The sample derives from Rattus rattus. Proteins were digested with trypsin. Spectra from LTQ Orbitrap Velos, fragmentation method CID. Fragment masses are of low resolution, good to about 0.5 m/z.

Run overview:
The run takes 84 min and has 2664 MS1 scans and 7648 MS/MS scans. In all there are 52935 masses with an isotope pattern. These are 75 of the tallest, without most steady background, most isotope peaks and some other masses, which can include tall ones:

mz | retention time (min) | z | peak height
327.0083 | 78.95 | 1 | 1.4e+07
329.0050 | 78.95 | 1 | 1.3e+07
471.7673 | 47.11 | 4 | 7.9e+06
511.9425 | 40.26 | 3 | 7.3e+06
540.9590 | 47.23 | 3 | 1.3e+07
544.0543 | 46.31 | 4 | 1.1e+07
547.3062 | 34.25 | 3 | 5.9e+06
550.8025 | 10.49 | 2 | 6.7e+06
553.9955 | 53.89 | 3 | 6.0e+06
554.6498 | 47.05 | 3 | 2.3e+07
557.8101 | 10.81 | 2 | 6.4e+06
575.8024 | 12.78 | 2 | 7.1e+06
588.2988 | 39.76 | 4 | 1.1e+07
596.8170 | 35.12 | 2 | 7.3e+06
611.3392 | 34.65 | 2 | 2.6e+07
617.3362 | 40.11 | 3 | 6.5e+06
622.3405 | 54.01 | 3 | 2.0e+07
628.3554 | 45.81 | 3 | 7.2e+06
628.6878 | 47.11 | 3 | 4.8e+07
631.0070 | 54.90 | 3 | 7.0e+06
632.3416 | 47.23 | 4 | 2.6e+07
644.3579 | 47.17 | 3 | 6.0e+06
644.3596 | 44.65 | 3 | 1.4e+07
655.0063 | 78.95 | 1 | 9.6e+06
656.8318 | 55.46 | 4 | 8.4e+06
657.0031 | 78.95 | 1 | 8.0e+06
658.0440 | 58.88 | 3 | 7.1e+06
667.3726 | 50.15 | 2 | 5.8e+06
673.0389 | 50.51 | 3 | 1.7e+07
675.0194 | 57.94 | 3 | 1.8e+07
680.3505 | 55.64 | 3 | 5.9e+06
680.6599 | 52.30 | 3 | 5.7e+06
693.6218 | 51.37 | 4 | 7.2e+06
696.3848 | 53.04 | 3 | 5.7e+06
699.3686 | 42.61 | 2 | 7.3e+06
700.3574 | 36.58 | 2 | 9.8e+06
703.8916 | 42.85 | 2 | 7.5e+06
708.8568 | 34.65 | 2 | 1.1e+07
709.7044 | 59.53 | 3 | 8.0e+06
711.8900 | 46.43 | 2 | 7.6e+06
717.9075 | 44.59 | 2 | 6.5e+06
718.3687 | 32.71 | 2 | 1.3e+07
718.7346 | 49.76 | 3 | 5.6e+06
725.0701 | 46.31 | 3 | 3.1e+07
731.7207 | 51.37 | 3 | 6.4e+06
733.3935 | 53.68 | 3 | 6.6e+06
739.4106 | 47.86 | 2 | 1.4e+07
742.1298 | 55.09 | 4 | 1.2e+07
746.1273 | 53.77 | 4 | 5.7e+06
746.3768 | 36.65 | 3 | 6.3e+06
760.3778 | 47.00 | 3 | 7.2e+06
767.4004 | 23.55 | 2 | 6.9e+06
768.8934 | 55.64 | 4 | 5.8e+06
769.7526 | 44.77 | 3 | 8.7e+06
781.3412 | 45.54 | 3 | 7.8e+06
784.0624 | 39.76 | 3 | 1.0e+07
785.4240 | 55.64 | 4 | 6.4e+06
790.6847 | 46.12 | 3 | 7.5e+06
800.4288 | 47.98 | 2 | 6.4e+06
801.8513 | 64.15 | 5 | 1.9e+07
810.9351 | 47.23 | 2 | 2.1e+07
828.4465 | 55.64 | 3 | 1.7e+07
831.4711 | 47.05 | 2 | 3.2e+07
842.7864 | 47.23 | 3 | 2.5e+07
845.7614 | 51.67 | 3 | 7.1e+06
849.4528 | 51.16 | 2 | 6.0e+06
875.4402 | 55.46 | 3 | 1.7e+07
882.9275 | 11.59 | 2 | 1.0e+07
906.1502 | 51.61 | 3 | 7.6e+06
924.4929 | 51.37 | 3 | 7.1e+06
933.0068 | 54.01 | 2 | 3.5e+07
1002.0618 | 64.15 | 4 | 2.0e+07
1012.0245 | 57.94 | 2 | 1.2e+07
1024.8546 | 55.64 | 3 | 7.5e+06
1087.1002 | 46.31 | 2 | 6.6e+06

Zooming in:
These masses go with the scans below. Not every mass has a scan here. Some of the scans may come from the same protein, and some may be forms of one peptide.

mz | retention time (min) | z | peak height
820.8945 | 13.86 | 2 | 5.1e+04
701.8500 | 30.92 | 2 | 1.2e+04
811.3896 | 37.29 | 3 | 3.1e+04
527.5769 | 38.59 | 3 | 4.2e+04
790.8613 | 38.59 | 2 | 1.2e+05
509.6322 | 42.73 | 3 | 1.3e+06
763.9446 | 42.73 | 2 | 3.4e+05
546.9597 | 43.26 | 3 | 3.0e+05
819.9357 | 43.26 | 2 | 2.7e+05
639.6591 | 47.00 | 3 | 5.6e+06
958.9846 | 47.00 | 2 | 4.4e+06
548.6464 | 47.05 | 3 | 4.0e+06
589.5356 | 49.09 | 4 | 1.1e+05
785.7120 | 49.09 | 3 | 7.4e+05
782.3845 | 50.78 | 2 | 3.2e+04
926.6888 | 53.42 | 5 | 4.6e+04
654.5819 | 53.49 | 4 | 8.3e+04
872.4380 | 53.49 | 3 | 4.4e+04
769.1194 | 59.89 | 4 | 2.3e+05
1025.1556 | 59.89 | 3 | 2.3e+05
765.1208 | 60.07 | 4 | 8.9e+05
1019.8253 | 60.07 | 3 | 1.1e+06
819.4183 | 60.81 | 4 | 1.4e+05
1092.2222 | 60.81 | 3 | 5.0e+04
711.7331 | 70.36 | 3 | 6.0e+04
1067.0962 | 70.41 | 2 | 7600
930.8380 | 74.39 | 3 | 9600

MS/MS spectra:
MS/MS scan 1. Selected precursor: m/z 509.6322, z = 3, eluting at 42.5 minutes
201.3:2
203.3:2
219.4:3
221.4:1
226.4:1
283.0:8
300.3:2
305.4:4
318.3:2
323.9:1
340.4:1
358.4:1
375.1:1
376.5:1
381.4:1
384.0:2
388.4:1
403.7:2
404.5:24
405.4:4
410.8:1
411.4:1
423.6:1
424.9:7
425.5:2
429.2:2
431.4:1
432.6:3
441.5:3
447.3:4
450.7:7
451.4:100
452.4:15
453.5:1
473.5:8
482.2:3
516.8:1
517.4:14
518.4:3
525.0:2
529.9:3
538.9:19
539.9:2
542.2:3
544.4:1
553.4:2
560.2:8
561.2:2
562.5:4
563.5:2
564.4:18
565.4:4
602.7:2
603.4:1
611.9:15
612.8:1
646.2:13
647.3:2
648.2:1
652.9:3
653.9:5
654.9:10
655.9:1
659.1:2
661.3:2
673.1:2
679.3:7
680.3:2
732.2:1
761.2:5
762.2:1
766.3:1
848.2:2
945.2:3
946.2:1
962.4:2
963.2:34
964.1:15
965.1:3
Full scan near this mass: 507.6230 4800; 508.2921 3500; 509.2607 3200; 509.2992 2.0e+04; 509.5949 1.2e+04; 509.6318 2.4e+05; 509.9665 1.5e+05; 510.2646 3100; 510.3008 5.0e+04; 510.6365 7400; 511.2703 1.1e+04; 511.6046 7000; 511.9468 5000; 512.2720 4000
Annotated peaks: 451.4: y1+, 564.4: y2+, 283.0: y2++, 679.3: y3+, 562.5: y7++, 517.4: b2+, 646.2: b3+, 761.2: b4+, 424.9: b5++, 963.2: b6+, 482.2: b6++, 538.9: b7++, 529.9: b7-H2O++, 452.4: y1+ isotope, 518.4: b2+ isotope, 565.4: y2+ isotope, 647.3: b3+ isotope, 680.3: y3+ isotope, 762.2: b4+ isotope, 964.1: b6+ isotope
Proposed peptide: (itraq8)-VLEDSDLK(itraq8) (confidence 99%)

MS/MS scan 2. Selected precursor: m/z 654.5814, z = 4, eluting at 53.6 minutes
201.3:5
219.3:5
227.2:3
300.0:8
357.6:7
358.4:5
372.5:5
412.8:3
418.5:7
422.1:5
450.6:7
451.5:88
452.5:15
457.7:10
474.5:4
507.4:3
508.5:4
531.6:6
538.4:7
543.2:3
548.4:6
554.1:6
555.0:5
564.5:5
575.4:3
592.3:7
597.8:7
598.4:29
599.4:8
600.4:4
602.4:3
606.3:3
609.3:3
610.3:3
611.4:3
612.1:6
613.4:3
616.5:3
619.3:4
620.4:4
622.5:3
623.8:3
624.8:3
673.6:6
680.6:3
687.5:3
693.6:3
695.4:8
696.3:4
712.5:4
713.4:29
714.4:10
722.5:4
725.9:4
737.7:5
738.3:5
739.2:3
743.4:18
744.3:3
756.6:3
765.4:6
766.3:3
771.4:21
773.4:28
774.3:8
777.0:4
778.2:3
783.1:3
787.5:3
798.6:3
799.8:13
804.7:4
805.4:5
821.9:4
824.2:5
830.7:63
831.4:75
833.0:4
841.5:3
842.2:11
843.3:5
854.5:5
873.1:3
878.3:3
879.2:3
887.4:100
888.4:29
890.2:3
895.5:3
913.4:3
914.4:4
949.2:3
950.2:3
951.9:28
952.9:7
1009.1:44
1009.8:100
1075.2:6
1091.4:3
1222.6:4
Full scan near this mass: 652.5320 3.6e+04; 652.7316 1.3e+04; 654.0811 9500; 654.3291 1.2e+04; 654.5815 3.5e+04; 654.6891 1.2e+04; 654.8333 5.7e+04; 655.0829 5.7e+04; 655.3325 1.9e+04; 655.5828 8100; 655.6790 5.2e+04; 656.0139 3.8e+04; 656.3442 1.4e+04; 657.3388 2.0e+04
Annotated peaks: 451.5: y1+, 598.4: y2+, 713.4: y3+, 842.2: y4+, 765.4: b3+, 773.4: b10++, 830.7: b11++, 887.4: b12++, 951.9: b13++, 1009.8: b14++, 695.4: y3-H2O+, 452.5: y1+ isotope, 599.4: y2+ isotope, 696.3: y3-H2O+ isotope, 714.4: y3+ isotope, 766.3: b3+ isotope, 843.3: y4+ isotope
Proposed peptide: (itraq8)-IEW(diox)LESHQDADIEDFK(itraq8) (confidence 85%)

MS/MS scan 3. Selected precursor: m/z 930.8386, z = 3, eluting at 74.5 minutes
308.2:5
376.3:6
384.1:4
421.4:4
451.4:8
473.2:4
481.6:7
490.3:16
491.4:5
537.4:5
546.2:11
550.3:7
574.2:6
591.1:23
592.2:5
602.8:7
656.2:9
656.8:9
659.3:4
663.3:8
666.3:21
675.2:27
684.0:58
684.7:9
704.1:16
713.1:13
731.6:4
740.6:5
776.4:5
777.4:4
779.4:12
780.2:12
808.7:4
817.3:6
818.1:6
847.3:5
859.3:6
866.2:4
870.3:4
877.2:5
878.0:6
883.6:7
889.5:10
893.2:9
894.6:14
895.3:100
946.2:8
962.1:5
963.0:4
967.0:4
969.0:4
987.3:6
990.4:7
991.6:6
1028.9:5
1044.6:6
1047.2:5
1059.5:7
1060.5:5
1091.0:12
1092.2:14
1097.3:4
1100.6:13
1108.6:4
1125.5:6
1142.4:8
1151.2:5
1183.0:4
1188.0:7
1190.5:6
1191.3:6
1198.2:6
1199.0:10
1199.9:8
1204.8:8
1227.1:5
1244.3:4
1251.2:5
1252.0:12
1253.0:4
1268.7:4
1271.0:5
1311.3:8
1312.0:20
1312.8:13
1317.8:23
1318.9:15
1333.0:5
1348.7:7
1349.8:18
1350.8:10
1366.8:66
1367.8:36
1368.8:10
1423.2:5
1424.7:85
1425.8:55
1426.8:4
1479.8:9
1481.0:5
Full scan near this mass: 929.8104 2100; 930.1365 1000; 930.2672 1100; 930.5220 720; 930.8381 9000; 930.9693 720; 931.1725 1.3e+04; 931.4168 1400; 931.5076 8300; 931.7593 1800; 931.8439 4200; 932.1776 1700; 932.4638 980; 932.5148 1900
Annotated peaks: nothing assigned
Proposed peptide: unassigned

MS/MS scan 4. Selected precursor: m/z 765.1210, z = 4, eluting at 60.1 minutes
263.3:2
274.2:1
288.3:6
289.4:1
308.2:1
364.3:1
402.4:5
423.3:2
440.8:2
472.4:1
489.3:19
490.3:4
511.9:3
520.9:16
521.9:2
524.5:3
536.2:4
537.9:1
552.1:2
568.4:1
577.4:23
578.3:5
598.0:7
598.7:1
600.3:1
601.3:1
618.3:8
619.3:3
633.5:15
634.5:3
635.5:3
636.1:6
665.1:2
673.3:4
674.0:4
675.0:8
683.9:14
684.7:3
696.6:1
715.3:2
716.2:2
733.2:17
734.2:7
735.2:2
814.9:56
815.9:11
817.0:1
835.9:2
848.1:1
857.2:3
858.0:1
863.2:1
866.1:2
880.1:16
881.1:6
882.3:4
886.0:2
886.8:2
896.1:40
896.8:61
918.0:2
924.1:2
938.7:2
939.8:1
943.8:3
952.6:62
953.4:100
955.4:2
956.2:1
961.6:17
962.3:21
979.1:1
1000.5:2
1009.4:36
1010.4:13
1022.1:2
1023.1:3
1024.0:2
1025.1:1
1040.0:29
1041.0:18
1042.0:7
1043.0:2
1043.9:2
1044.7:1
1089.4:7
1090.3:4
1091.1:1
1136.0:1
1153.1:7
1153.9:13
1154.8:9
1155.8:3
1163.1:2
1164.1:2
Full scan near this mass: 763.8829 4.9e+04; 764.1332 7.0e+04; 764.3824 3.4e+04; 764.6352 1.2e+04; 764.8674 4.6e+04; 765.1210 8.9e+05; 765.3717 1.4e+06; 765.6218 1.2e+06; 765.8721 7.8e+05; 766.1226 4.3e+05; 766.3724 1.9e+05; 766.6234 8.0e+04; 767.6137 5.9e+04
Annotated peaks: 489.3: y4+, 618.3: y5+, 733.2: y6+, 880.1: y7+, 1040.0: y8+, 520.9: y8++, 577.4: y9++, 633.5: b8++, 683.9: b9++, 814.9: b11++, 953.4: b13++, 1009.4: b14++, 1089.4: b15++, 1163.1: b16++, 716.2: y6-NH3+, 1153.9: b16-H2O++, 896.8: y14++ or b12++, 490.3: y4+ isotope, 734.2: y6+ isotope, 881.1: y7+ isotope, 1041.0: y8+ isotope
Proposed peptide: (itraq8)-QITREDFATFDYILC(cam)M(ox)DESNLR (confidence 99%)

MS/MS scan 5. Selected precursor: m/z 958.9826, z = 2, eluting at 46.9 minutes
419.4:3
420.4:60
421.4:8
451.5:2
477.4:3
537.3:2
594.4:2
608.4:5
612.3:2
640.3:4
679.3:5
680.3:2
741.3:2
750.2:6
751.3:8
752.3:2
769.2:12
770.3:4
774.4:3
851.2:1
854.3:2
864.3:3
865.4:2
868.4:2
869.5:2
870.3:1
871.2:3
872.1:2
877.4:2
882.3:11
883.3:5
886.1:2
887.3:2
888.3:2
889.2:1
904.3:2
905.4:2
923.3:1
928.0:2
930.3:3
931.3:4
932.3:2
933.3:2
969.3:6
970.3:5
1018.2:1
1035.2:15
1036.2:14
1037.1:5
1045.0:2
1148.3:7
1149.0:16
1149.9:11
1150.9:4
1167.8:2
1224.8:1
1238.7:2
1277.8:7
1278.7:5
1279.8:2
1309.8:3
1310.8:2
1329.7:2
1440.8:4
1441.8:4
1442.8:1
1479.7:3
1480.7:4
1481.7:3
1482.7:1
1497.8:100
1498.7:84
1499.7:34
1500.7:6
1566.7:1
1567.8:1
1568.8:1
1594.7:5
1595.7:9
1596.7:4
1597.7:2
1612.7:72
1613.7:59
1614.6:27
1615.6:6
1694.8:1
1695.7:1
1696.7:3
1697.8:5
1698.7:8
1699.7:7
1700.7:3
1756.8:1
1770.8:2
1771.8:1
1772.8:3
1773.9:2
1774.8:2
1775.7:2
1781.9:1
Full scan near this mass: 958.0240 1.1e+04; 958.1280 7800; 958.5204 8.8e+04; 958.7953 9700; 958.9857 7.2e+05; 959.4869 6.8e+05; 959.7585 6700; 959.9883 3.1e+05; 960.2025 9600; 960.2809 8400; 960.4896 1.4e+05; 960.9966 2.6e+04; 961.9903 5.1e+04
Annotated peaks: 537.3: y4+, 608.4: y5+, 679.3: y6+, 750.2: y7+, 1035.2: y10+, 1497.8: y14+, 420.4: b1+, 640.3: b3+, 769.2: b4+, 882.3: b5+, 969.3: b6+, 930.3: y9-H2O+, 931.3: y9-NH3+, 1479.7: y14-H2O+, 751.3: b4-H2O+, 864.3: b5-H2O+, 741.3: a4+, 854.3: a5+, 421.4: b1+ isotope, 680.3: y6+ isotope, 770.3: b4+ isotope, 883.3: b5+ isotope, 932.3: y9-NH3+ isotope, 1498.7: y14+ isotope
Proposed peptide: (itraq8)-N(deam)GYELSPTAAANFTR (confidence 98%)

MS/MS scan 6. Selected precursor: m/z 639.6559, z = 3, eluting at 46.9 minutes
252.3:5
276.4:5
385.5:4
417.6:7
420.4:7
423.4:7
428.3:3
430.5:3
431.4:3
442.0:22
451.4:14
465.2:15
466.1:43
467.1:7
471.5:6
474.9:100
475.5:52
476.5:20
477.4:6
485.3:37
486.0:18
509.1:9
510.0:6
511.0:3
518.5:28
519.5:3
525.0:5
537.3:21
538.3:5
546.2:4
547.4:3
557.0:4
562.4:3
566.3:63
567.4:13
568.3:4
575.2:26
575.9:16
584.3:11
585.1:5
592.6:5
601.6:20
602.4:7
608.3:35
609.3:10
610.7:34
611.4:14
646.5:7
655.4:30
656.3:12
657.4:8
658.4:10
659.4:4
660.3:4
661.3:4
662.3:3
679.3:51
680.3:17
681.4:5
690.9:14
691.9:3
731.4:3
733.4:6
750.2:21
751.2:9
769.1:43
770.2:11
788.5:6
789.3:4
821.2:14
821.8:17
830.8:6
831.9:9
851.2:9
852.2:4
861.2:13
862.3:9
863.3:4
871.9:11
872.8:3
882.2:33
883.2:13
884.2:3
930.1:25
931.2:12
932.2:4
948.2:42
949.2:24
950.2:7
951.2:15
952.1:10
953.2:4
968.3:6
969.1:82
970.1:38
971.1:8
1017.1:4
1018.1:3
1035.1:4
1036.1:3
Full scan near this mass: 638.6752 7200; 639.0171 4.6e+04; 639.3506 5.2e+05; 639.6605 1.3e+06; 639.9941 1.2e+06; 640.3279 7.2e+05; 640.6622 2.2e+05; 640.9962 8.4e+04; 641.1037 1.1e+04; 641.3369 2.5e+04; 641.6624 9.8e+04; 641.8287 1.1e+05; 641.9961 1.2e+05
The same neutral mass as scan 5, at another charge and at about the same time. Shared peaks include scan 5's b4+, b5+, b6+, y4+, y5+, y6+ and y7+.
Annotated peaks: 537.3: y4+, 608.3: y5+, 679.3: y6+, 750.2: y7+, 851.2: y8+, 948.2: y9+, 474.9: y9++, 518.5: y10++, 769.1: b4+, 882.2: b5+, 969.1: b6+, 584.3: b8++, 655.4: b10++, 690.9: b11++, 821.2: b13++, 871.9: b14++, 610.7: b9-H2O++, 575.2: b8-H2O++ or y11++, 538.3: y4+ isotope, 609.3: y5+ isotope, 680.3: y6+ isotope, 770.2: b4+ isotope, 852.2: y8+ isotope, 883.2: b5+ isotope, 949.2: y9+ isotope, 970.1: b6+ isotope
Proposed peptide: (itraq8)-N(deam)GYELSPTAAANFTR (confidence 95%)

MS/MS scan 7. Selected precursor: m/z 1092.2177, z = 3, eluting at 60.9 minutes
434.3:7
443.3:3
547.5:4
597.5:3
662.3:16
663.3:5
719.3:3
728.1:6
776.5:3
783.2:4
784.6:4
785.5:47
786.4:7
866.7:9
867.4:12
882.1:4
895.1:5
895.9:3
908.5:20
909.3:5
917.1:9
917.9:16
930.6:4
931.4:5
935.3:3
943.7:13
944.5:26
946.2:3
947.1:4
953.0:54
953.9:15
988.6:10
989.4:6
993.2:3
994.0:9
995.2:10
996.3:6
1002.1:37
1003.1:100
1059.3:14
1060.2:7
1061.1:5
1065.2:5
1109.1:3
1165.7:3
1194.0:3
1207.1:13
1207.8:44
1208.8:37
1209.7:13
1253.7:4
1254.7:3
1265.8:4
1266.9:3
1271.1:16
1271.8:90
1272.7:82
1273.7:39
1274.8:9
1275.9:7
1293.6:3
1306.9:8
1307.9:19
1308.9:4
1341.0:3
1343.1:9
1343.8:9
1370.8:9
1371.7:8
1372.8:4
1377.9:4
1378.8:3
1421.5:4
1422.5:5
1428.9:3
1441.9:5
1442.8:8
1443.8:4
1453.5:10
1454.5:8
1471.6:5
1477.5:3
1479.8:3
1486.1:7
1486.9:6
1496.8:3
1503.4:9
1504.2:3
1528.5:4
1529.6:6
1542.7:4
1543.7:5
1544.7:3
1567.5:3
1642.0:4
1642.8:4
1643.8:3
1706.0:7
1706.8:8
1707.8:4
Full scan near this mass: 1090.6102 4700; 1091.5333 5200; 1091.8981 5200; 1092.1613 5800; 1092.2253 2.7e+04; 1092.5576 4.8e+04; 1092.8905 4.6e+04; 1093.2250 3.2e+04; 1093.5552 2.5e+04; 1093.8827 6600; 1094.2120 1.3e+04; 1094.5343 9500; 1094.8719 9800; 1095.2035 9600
Annotated peaks: 783.2: y6+, 946.2: y7+, 1059.3: y8+, 1271.8: y10+, 1370.8: y11+, 1542.7: y13+, 1306.9: y19++, 434.3: b1+, 662.3: b3+, 785.5: b8++, 867.4: b9++, 917.9: b10++, 953.0: b11++, 1002.1: b12++, 994.0: b12-NH3++ or b12-H2O++, 663.3: b3+ isotope, 1060.2: y8+ isotope, 1272.7: y10+ isotope, 1371.7: y11+ isotope
Proposed peptide: (itraq8)-ELDK(itraq8)VFNDYTAVPDLYFENAM(ox)R (confidence 99%)

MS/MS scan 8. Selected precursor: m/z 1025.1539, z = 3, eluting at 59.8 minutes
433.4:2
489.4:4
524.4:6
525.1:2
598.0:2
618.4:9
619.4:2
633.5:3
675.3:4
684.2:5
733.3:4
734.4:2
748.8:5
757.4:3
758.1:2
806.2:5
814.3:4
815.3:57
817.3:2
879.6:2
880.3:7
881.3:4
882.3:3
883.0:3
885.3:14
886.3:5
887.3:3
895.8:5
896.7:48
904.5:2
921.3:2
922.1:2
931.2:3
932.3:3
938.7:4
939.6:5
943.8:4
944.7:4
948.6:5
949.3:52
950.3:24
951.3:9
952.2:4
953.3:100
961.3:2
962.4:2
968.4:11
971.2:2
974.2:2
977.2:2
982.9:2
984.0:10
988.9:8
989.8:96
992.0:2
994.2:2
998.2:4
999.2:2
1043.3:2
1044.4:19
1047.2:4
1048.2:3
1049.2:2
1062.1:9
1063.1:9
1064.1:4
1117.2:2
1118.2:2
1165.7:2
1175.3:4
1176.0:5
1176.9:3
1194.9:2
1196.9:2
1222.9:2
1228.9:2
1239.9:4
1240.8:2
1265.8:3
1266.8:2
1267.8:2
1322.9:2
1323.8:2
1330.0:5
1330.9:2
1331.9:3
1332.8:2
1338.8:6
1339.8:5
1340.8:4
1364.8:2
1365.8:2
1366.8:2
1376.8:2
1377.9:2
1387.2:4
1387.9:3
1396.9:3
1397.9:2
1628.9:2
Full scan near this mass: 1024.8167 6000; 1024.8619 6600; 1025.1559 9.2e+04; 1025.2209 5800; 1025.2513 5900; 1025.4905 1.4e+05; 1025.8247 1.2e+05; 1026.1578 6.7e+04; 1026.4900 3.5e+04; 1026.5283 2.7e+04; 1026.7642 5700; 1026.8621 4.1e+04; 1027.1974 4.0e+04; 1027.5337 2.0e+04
Against scan 4, the neutral mass is about 15.98 Da heavier. Shared peaks include that scan's b11++, b13++, y4+, y5+ and y6+.
Annotated peaks: 489.4: y4+, 618.4: y5+, 733.3: y6+, 433.4: b1+, 815.3: b11++, 896.7: b12++, 953.3: b13++, 734.4: y6+ isotope
Proposed peptide: (itraq8)-QITREDFATFDYILC(cam)M(diox)DESNLR (confidence 85%)

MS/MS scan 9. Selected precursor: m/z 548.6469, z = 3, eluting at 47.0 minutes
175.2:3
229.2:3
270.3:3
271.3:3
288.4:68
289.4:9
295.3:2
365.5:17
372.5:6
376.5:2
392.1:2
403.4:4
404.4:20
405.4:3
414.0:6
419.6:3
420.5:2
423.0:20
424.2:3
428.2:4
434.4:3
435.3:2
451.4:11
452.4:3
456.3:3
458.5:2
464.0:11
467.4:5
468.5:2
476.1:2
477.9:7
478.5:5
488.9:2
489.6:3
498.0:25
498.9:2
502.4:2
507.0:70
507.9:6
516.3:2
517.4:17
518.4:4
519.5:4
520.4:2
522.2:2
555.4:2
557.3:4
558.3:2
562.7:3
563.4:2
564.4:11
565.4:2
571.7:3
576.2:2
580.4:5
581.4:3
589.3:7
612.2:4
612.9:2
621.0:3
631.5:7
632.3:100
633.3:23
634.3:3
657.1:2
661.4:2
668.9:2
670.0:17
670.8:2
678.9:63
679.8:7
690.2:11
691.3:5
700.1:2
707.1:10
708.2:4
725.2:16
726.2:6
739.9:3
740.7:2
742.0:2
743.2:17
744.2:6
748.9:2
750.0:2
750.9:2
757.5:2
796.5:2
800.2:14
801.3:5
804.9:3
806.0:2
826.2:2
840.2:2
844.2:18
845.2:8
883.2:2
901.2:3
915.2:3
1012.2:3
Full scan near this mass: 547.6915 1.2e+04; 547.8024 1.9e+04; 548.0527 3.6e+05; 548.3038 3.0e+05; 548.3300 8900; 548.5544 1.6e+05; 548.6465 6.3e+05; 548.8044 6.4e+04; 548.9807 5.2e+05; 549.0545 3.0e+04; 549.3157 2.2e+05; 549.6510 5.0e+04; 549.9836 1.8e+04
Annotated peaks: 175.2: y1+, 288.4: y2+, 502.4: y4+, 589.3: y5+, 743.2: y7+, 844.2: y8+, 423.0: y8++, 507.0: y10++, 564.4: y11++, 404.4: b1+, 517.4: b2+, 632.3: b3+, 800.2: b5+, 451.4: b6++, 678.9: b11++, 670.0: b11-H2O++, 405.4: b1+ isotope, 518.4: b2+ isotope, 633.3: b3+ isotope, 744.2: y7+ isotope, 801.3: b5+ isotope, 845.2: y8+ isotope
Proposed peptide: (itraq8)-VIDPATAT(-h2o)SVDLR (confidence 25%); alternatively (itraq8)-VIDPAT(-h2o)ATSVDLR (confidence 20%)
The site of the modification is ambiguous.

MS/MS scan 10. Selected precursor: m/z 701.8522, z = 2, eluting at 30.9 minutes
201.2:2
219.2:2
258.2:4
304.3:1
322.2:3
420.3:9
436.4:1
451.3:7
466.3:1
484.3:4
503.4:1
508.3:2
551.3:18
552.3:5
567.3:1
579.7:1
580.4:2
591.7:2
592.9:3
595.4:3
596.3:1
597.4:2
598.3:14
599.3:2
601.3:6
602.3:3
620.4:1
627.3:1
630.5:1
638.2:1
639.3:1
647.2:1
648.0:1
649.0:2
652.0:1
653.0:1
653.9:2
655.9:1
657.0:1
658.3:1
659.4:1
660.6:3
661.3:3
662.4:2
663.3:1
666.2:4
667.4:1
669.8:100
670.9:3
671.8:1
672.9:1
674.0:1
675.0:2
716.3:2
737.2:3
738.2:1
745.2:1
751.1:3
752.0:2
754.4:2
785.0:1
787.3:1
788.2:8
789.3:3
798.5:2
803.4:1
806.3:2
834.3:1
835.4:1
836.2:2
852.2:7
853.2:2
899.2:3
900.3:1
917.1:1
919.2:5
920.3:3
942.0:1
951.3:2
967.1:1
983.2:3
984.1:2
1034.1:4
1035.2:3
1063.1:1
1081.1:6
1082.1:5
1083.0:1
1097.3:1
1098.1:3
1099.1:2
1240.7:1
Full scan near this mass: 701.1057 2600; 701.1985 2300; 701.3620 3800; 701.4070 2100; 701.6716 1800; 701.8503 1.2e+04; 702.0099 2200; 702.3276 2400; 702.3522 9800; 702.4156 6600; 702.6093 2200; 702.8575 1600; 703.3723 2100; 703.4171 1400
Annotated peaks: 551.3: y4+, 420.3: b1+, 852.2: b5+, 552.3: y4+ isotope, 853.2: b5+ isotope
Proposed peptide: (itraq8)-DM(ox)VADFQTR (confidence 90%)

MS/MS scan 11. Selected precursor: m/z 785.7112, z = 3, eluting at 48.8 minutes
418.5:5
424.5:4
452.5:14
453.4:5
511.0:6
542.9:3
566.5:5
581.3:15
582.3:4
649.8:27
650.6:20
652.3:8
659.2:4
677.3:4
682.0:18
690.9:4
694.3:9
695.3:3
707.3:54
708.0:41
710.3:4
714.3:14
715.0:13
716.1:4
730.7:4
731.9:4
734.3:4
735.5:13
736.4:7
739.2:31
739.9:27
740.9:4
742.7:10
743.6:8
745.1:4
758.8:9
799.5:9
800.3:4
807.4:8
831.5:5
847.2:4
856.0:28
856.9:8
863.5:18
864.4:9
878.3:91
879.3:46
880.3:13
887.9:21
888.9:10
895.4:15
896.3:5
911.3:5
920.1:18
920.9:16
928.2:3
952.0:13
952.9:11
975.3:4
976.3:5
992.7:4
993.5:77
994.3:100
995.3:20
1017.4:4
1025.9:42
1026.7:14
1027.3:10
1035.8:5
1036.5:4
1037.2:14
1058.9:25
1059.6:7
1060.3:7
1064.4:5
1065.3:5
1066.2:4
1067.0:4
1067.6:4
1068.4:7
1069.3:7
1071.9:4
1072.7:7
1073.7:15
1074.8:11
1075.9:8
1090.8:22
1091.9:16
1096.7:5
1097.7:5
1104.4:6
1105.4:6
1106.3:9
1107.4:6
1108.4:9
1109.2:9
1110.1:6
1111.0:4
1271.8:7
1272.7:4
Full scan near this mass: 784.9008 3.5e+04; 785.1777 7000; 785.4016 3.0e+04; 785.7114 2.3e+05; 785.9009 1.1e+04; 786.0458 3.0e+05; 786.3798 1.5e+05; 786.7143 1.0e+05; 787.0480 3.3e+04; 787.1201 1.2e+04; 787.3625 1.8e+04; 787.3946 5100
Annotated peaks: 694.3: y5+, 807.4: y6+, 878.3: y7+, 993.5: y8+, 1108.4: y9+, 714.3: y11++, 887.9: y14++, 452.5: b1+, 581.3: b2+, 652.3: b3+, 799.5: b4+, 682.0: b8++, 739.2: b9++, 831.5: b11++, 895.4: b12++, 952.0: b13++, 582.3: b2+ isotope, 695.3: y5+ isotope, 800.3: b4+ isotope, 879.3: y7+ isotope
Proposed peptide: (itraq8)-FEAM(ox)ERYDDAIQLYDR (confidence 99%)

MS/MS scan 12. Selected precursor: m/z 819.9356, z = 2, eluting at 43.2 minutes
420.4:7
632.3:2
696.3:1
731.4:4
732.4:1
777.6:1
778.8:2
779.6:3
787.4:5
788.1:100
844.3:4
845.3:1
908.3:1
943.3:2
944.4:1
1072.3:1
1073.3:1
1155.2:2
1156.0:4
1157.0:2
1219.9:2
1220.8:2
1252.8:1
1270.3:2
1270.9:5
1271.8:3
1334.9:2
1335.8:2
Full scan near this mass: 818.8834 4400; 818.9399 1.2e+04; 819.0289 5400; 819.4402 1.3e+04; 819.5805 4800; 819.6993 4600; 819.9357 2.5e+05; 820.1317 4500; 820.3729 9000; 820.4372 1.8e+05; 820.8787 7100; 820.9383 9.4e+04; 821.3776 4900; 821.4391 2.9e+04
Annotated peaks: 731.4: y6+, 844.3: y7+, 943.3: y8+, 420.4: b1+, 732.4: y6+ isotope, 845.3: y7+ isotope, 944.4: y8+ isotope
Proposed peptide: (itraq8)-DM(ox)EVLSQEIVR (confidence 90%)

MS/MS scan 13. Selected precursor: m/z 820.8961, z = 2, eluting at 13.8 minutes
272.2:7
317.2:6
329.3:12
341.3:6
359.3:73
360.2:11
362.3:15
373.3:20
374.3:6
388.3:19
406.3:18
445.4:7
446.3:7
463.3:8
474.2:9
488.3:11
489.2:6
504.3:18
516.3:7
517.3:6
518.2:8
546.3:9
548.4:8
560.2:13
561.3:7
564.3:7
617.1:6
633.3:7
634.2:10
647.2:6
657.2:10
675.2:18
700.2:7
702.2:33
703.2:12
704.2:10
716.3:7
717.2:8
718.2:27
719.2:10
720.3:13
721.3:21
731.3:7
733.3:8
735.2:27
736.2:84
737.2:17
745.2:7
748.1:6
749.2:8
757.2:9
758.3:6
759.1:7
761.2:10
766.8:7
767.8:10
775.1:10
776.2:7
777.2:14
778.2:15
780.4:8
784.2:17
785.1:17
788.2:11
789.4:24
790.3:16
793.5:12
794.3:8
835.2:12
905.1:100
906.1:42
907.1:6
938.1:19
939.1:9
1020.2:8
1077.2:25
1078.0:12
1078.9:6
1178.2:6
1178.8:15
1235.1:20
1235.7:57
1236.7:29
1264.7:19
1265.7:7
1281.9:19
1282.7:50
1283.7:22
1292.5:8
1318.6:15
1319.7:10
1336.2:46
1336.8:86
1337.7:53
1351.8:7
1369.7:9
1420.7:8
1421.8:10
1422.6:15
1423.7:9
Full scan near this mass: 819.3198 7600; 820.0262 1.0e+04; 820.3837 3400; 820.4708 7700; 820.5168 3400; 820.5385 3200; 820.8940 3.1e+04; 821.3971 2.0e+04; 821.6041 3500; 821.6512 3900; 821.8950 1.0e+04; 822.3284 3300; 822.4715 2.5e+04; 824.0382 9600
Annotated peaks: 272.2: y2+, 359.3: y3+, 474.2: y4+, 634.2: y5+, 735.2: y6+, 905.1: y8+, 1020.2: y9+, 1077.2: y10+, 1235.7: y12+, 406.3: b1+, 463.3: b2+, 564.3: b3+, 736.2: b5+, 835.2: b6+, 617.1: y5-NH3+, 717.2: y6-H2O+, 788.2: y7-H2O+, 546.3: b3-H2O+, 718.2: b5-H2O+ or y6-NH3+, 360.2: y3+ isotope, 737.2: b5+ isotope, 906.1: y8+ isotope, 1078.0: y10+ isotope, 1236.7: y12+ isotope
Proposed peptide: (itraq8)-TGTGDVATC(cam)DSPR (confidence 99%)

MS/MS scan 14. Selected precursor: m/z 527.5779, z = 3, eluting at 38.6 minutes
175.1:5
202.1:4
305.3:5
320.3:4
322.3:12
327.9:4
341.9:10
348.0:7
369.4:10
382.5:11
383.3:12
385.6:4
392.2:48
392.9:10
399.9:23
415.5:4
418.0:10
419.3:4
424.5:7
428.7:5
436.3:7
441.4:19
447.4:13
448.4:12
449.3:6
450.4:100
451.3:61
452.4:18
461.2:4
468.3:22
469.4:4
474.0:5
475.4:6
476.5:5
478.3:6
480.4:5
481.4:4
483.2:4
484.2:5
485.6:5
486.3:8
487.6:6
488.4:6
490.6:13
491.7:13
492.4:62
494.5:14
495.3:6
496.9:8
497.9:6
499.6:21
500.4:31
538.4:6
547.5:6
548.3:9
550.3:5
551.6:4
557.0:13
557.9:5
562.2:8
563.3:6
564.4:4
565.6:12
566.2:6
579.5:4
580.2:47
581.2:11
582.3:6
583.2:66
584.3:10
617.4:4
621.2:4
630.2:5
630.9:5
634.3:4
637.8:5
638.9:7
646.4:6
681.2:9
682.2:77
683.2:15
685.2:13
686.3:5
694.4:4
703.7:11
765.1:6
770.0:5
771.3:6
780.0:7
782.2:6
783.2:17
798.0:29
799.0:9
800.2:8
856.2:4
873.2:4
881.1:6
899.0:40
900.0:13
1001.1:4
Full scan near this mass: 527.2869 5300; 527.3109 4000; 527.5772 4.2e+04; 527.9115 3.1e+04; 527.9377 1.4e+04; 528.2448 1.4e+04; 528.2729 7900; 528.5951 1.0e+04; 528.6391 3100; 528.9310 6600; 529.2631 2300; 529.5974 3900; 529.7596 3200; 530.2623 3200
Annotated peaks: 175.1: y1+, 322.3: y2+, 580.2: y4+, 798.0: y5+, 399.9: y5++, 899.0: y6+, 450.4: y6++, 499.6: y7++, 468.3: b1+, 583.2: b2+, 682.2: b3+, 783.2: b4+, 392.2: b4++, 565.6: b6++, 703.7: b8++, 490.6: y7-H2O++, 548.3: y8-H2O++, 383.3: b4-H2O++, 492.4: b5-H2O++, 557.0: y8++ or b6-H2O++, 469.4: b1+ isotope, 581.2: y4+ isotope, 584.3: b2+ isotope, 683.2: b3+ isotope, 799.0: y5+ isotope, 900.0: y6+ isotope
Proposed peptide: (itraq8)-YDVTW(diox)EEM(ox)R (confidence 90%)

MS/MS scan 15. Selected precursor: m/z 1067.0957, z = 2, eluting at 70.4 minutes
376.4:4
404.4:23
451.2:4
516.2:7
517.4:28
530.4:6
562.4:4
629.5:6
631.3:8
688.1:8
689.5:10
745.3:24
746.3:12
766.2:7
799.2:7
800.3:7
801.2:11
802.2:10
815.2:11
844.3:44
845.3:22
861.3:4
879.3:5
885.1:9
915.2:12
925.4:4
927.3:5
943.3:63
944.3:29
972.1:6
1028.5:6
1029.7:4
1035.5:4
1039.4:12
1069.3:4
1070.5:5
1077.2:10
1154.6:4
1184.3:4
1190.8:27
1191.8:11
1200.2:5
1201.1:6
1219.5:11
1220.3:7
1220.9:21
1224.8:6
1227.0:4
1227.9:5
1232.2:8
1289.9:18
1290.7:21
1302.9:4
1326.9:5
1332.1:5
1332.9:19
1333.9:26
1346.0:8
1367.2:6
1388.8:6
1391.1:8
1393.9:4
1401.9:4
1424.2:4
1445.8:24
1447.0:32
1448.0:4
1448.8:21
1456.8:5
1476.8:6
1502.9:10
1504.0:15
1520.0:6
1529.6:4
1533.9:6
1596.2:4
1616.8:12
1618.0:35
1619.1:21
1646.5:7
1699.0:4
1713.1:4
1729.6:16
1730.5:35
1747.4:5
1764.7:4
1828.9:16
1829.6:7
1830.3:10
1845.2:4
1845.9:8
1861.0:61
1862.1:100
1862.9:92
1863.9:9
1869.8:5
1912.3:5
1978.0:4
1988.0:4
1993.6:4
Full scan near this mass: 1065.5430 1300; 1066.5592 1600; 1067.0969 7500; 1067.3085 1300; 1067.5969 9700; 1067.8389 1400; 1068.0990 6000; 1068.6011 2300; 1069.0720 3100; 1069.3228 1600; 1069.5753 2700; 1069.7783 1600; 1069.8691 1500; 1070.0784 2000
Annotated peaks: 516.2: y4+, 688.1: y6+, 801.2: y7+, 1190.8: y10+, 1289.9: y11+, 1388.8: y12+, 1616.8: y14+, 404.4: b1+, 517.4: b2+, 745.3: b4+, 844.3: b5+, 943.3: b6+, 1219.5: b8+, 1332.9: b9+, 1445.8: b10+, 1618.0: b12+, 1862.1: b14+, 1713.1: y15-NH3+, 1845.2: b14-NH3+, 376.4: a1+, 1502.9: y13+ or b11+, 746.3: b4+ isotope, 845.3: b5+ isotope, 944.3: b6+ isotope, 1191.8: y10+ isotope, 1619.1: b12+ isotope, 1862.9: b14+ isotope
Proposed peptide: (itraq8)-VLNNVVIYLLGDEDPR (confidence 99%)

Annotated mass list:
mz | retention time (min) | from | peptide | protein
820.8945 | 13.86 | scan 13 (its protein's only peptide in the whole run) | (itraq8)-TGTGDVATC(cam)DSPR | Arhgef12 (rests on one peptide)
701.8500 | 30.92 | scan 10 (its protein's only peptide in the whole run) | (itraq8)-DM(ox)VADFQTR | Ino80 (rests on one peptide)
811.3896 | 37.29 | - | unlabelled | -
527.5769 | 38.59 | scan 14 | (itraq8)-YDVTW(diox)EEM(ox)R | Emc2
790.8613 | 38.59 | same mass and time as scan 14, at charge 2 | (itraq8)-YDVTW(diox)EEM(ox)R | Emc2
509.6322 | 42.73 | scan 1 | (itraq8)-VLEDSDLK(itraq8) | Hspa5
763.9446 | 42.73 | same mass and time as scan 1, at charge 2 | (itraq8)-VLEDSDLK(itraq8) | Hspa5
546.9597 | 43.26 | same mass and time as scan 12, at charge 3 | (itraq8)-DM(ox)EVLSQEIVR | Gripap1
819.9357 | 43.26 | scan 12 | (itraq8)-DM(ox)EVLSQEIVR | Gripap1
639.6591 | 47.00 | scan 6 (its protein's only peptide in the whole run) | (itraq8)-N(deam)GYELSPTAAANFTR | Psmb2 (rests on one peptide)
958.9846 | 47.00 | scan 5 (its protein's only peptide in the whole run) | (itraq8)-N(deam)GYELSPTAAANFTR | Psmb2 (rests on one peptide)
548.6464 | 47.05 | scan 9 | (itraq8)-VIDPATAT(-h2o)SVDLR (only a guess) | Cct4, if the peptide is right
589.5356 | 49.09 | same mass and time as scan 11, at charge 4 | (itraq8)-FEAM(ox)ERYDDAIQLYDR | Emc2
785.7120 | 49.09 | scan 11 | (itraq8)-FEAM(ox)ERYDDAIQLYDR | Emc2
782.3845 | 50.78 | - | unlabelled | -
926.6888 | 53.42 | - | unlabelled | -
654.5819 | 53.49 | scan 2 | (itraq8)-IEW(diox)LESHQDADIEDFK(itraq8) | Hspa5
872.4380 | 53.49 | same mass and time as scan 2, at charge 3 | (itraq8)-IEW(diox)LESHQDADIEDFK(itraq8) | Hspa5
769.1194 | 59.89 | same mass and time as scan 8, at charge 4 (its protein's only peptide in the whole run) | (itraq8)-QITREDFATFDYILC(cam)M(diox)DESNLR | Acp1 (rests on one peptide)
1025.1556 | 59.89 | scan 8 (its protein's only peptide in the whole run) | (itraq8)-QITREDFATFDYILC(cam)M(diox)DESNLR | Acp1 (rests on one peptide)
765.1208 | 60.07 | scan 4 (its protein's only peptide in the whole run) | (itraq8)-QITREDFATFDYILC(cam)M(ox)DESNLR | Acp1 (rests on one peptide)
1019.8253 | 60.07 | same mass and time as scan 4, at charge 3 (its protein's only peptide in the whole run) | (itraq8)-QITREDFATFDYILC(cam)M(ox)DESNLR | Acp1 (rests on one peptide)
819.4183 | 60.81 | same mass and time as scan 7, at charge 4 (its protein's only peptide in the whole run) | (itraq8)-ELDK(itraq8)VFNDYTAVPDLYFENAM(ox)R | Ece1 (rests on one peptide)
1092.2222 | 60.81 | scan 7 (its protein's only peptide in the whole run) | (itraq8)-ELDK(itraq8)VFNDYTAVPDLYFENAM(ox)R | Ece1 (rests on one peptide)
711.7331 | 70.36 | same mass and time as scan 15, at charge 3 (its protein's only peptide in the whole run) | (itraq8)-VLNNVVIYLLGDEDPR | Htt (rests on one peptide)
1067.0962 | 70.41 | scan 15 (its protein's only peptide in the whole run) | (itraq8)-VLNNVVIYLLGDEDPR | Htt (rests on one peptide)
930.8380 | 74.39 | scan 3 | unlabelled | -

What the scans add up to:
- Scans 1 and 2: 2 peptides of Endoplasmic reticulum chaperone BiP (Hspa5, P06761, Rattus norvegicus). These scans cover residues 345-352 and 602-617 of its 654 residues.
- Scans 11 and 14: 2 peptides of ER membrane protein complex subunit 2 (Emc2, B0BNG0, Rattus norvegicus). These scans cover residues 8-16 and 97-112 of its 297 residues.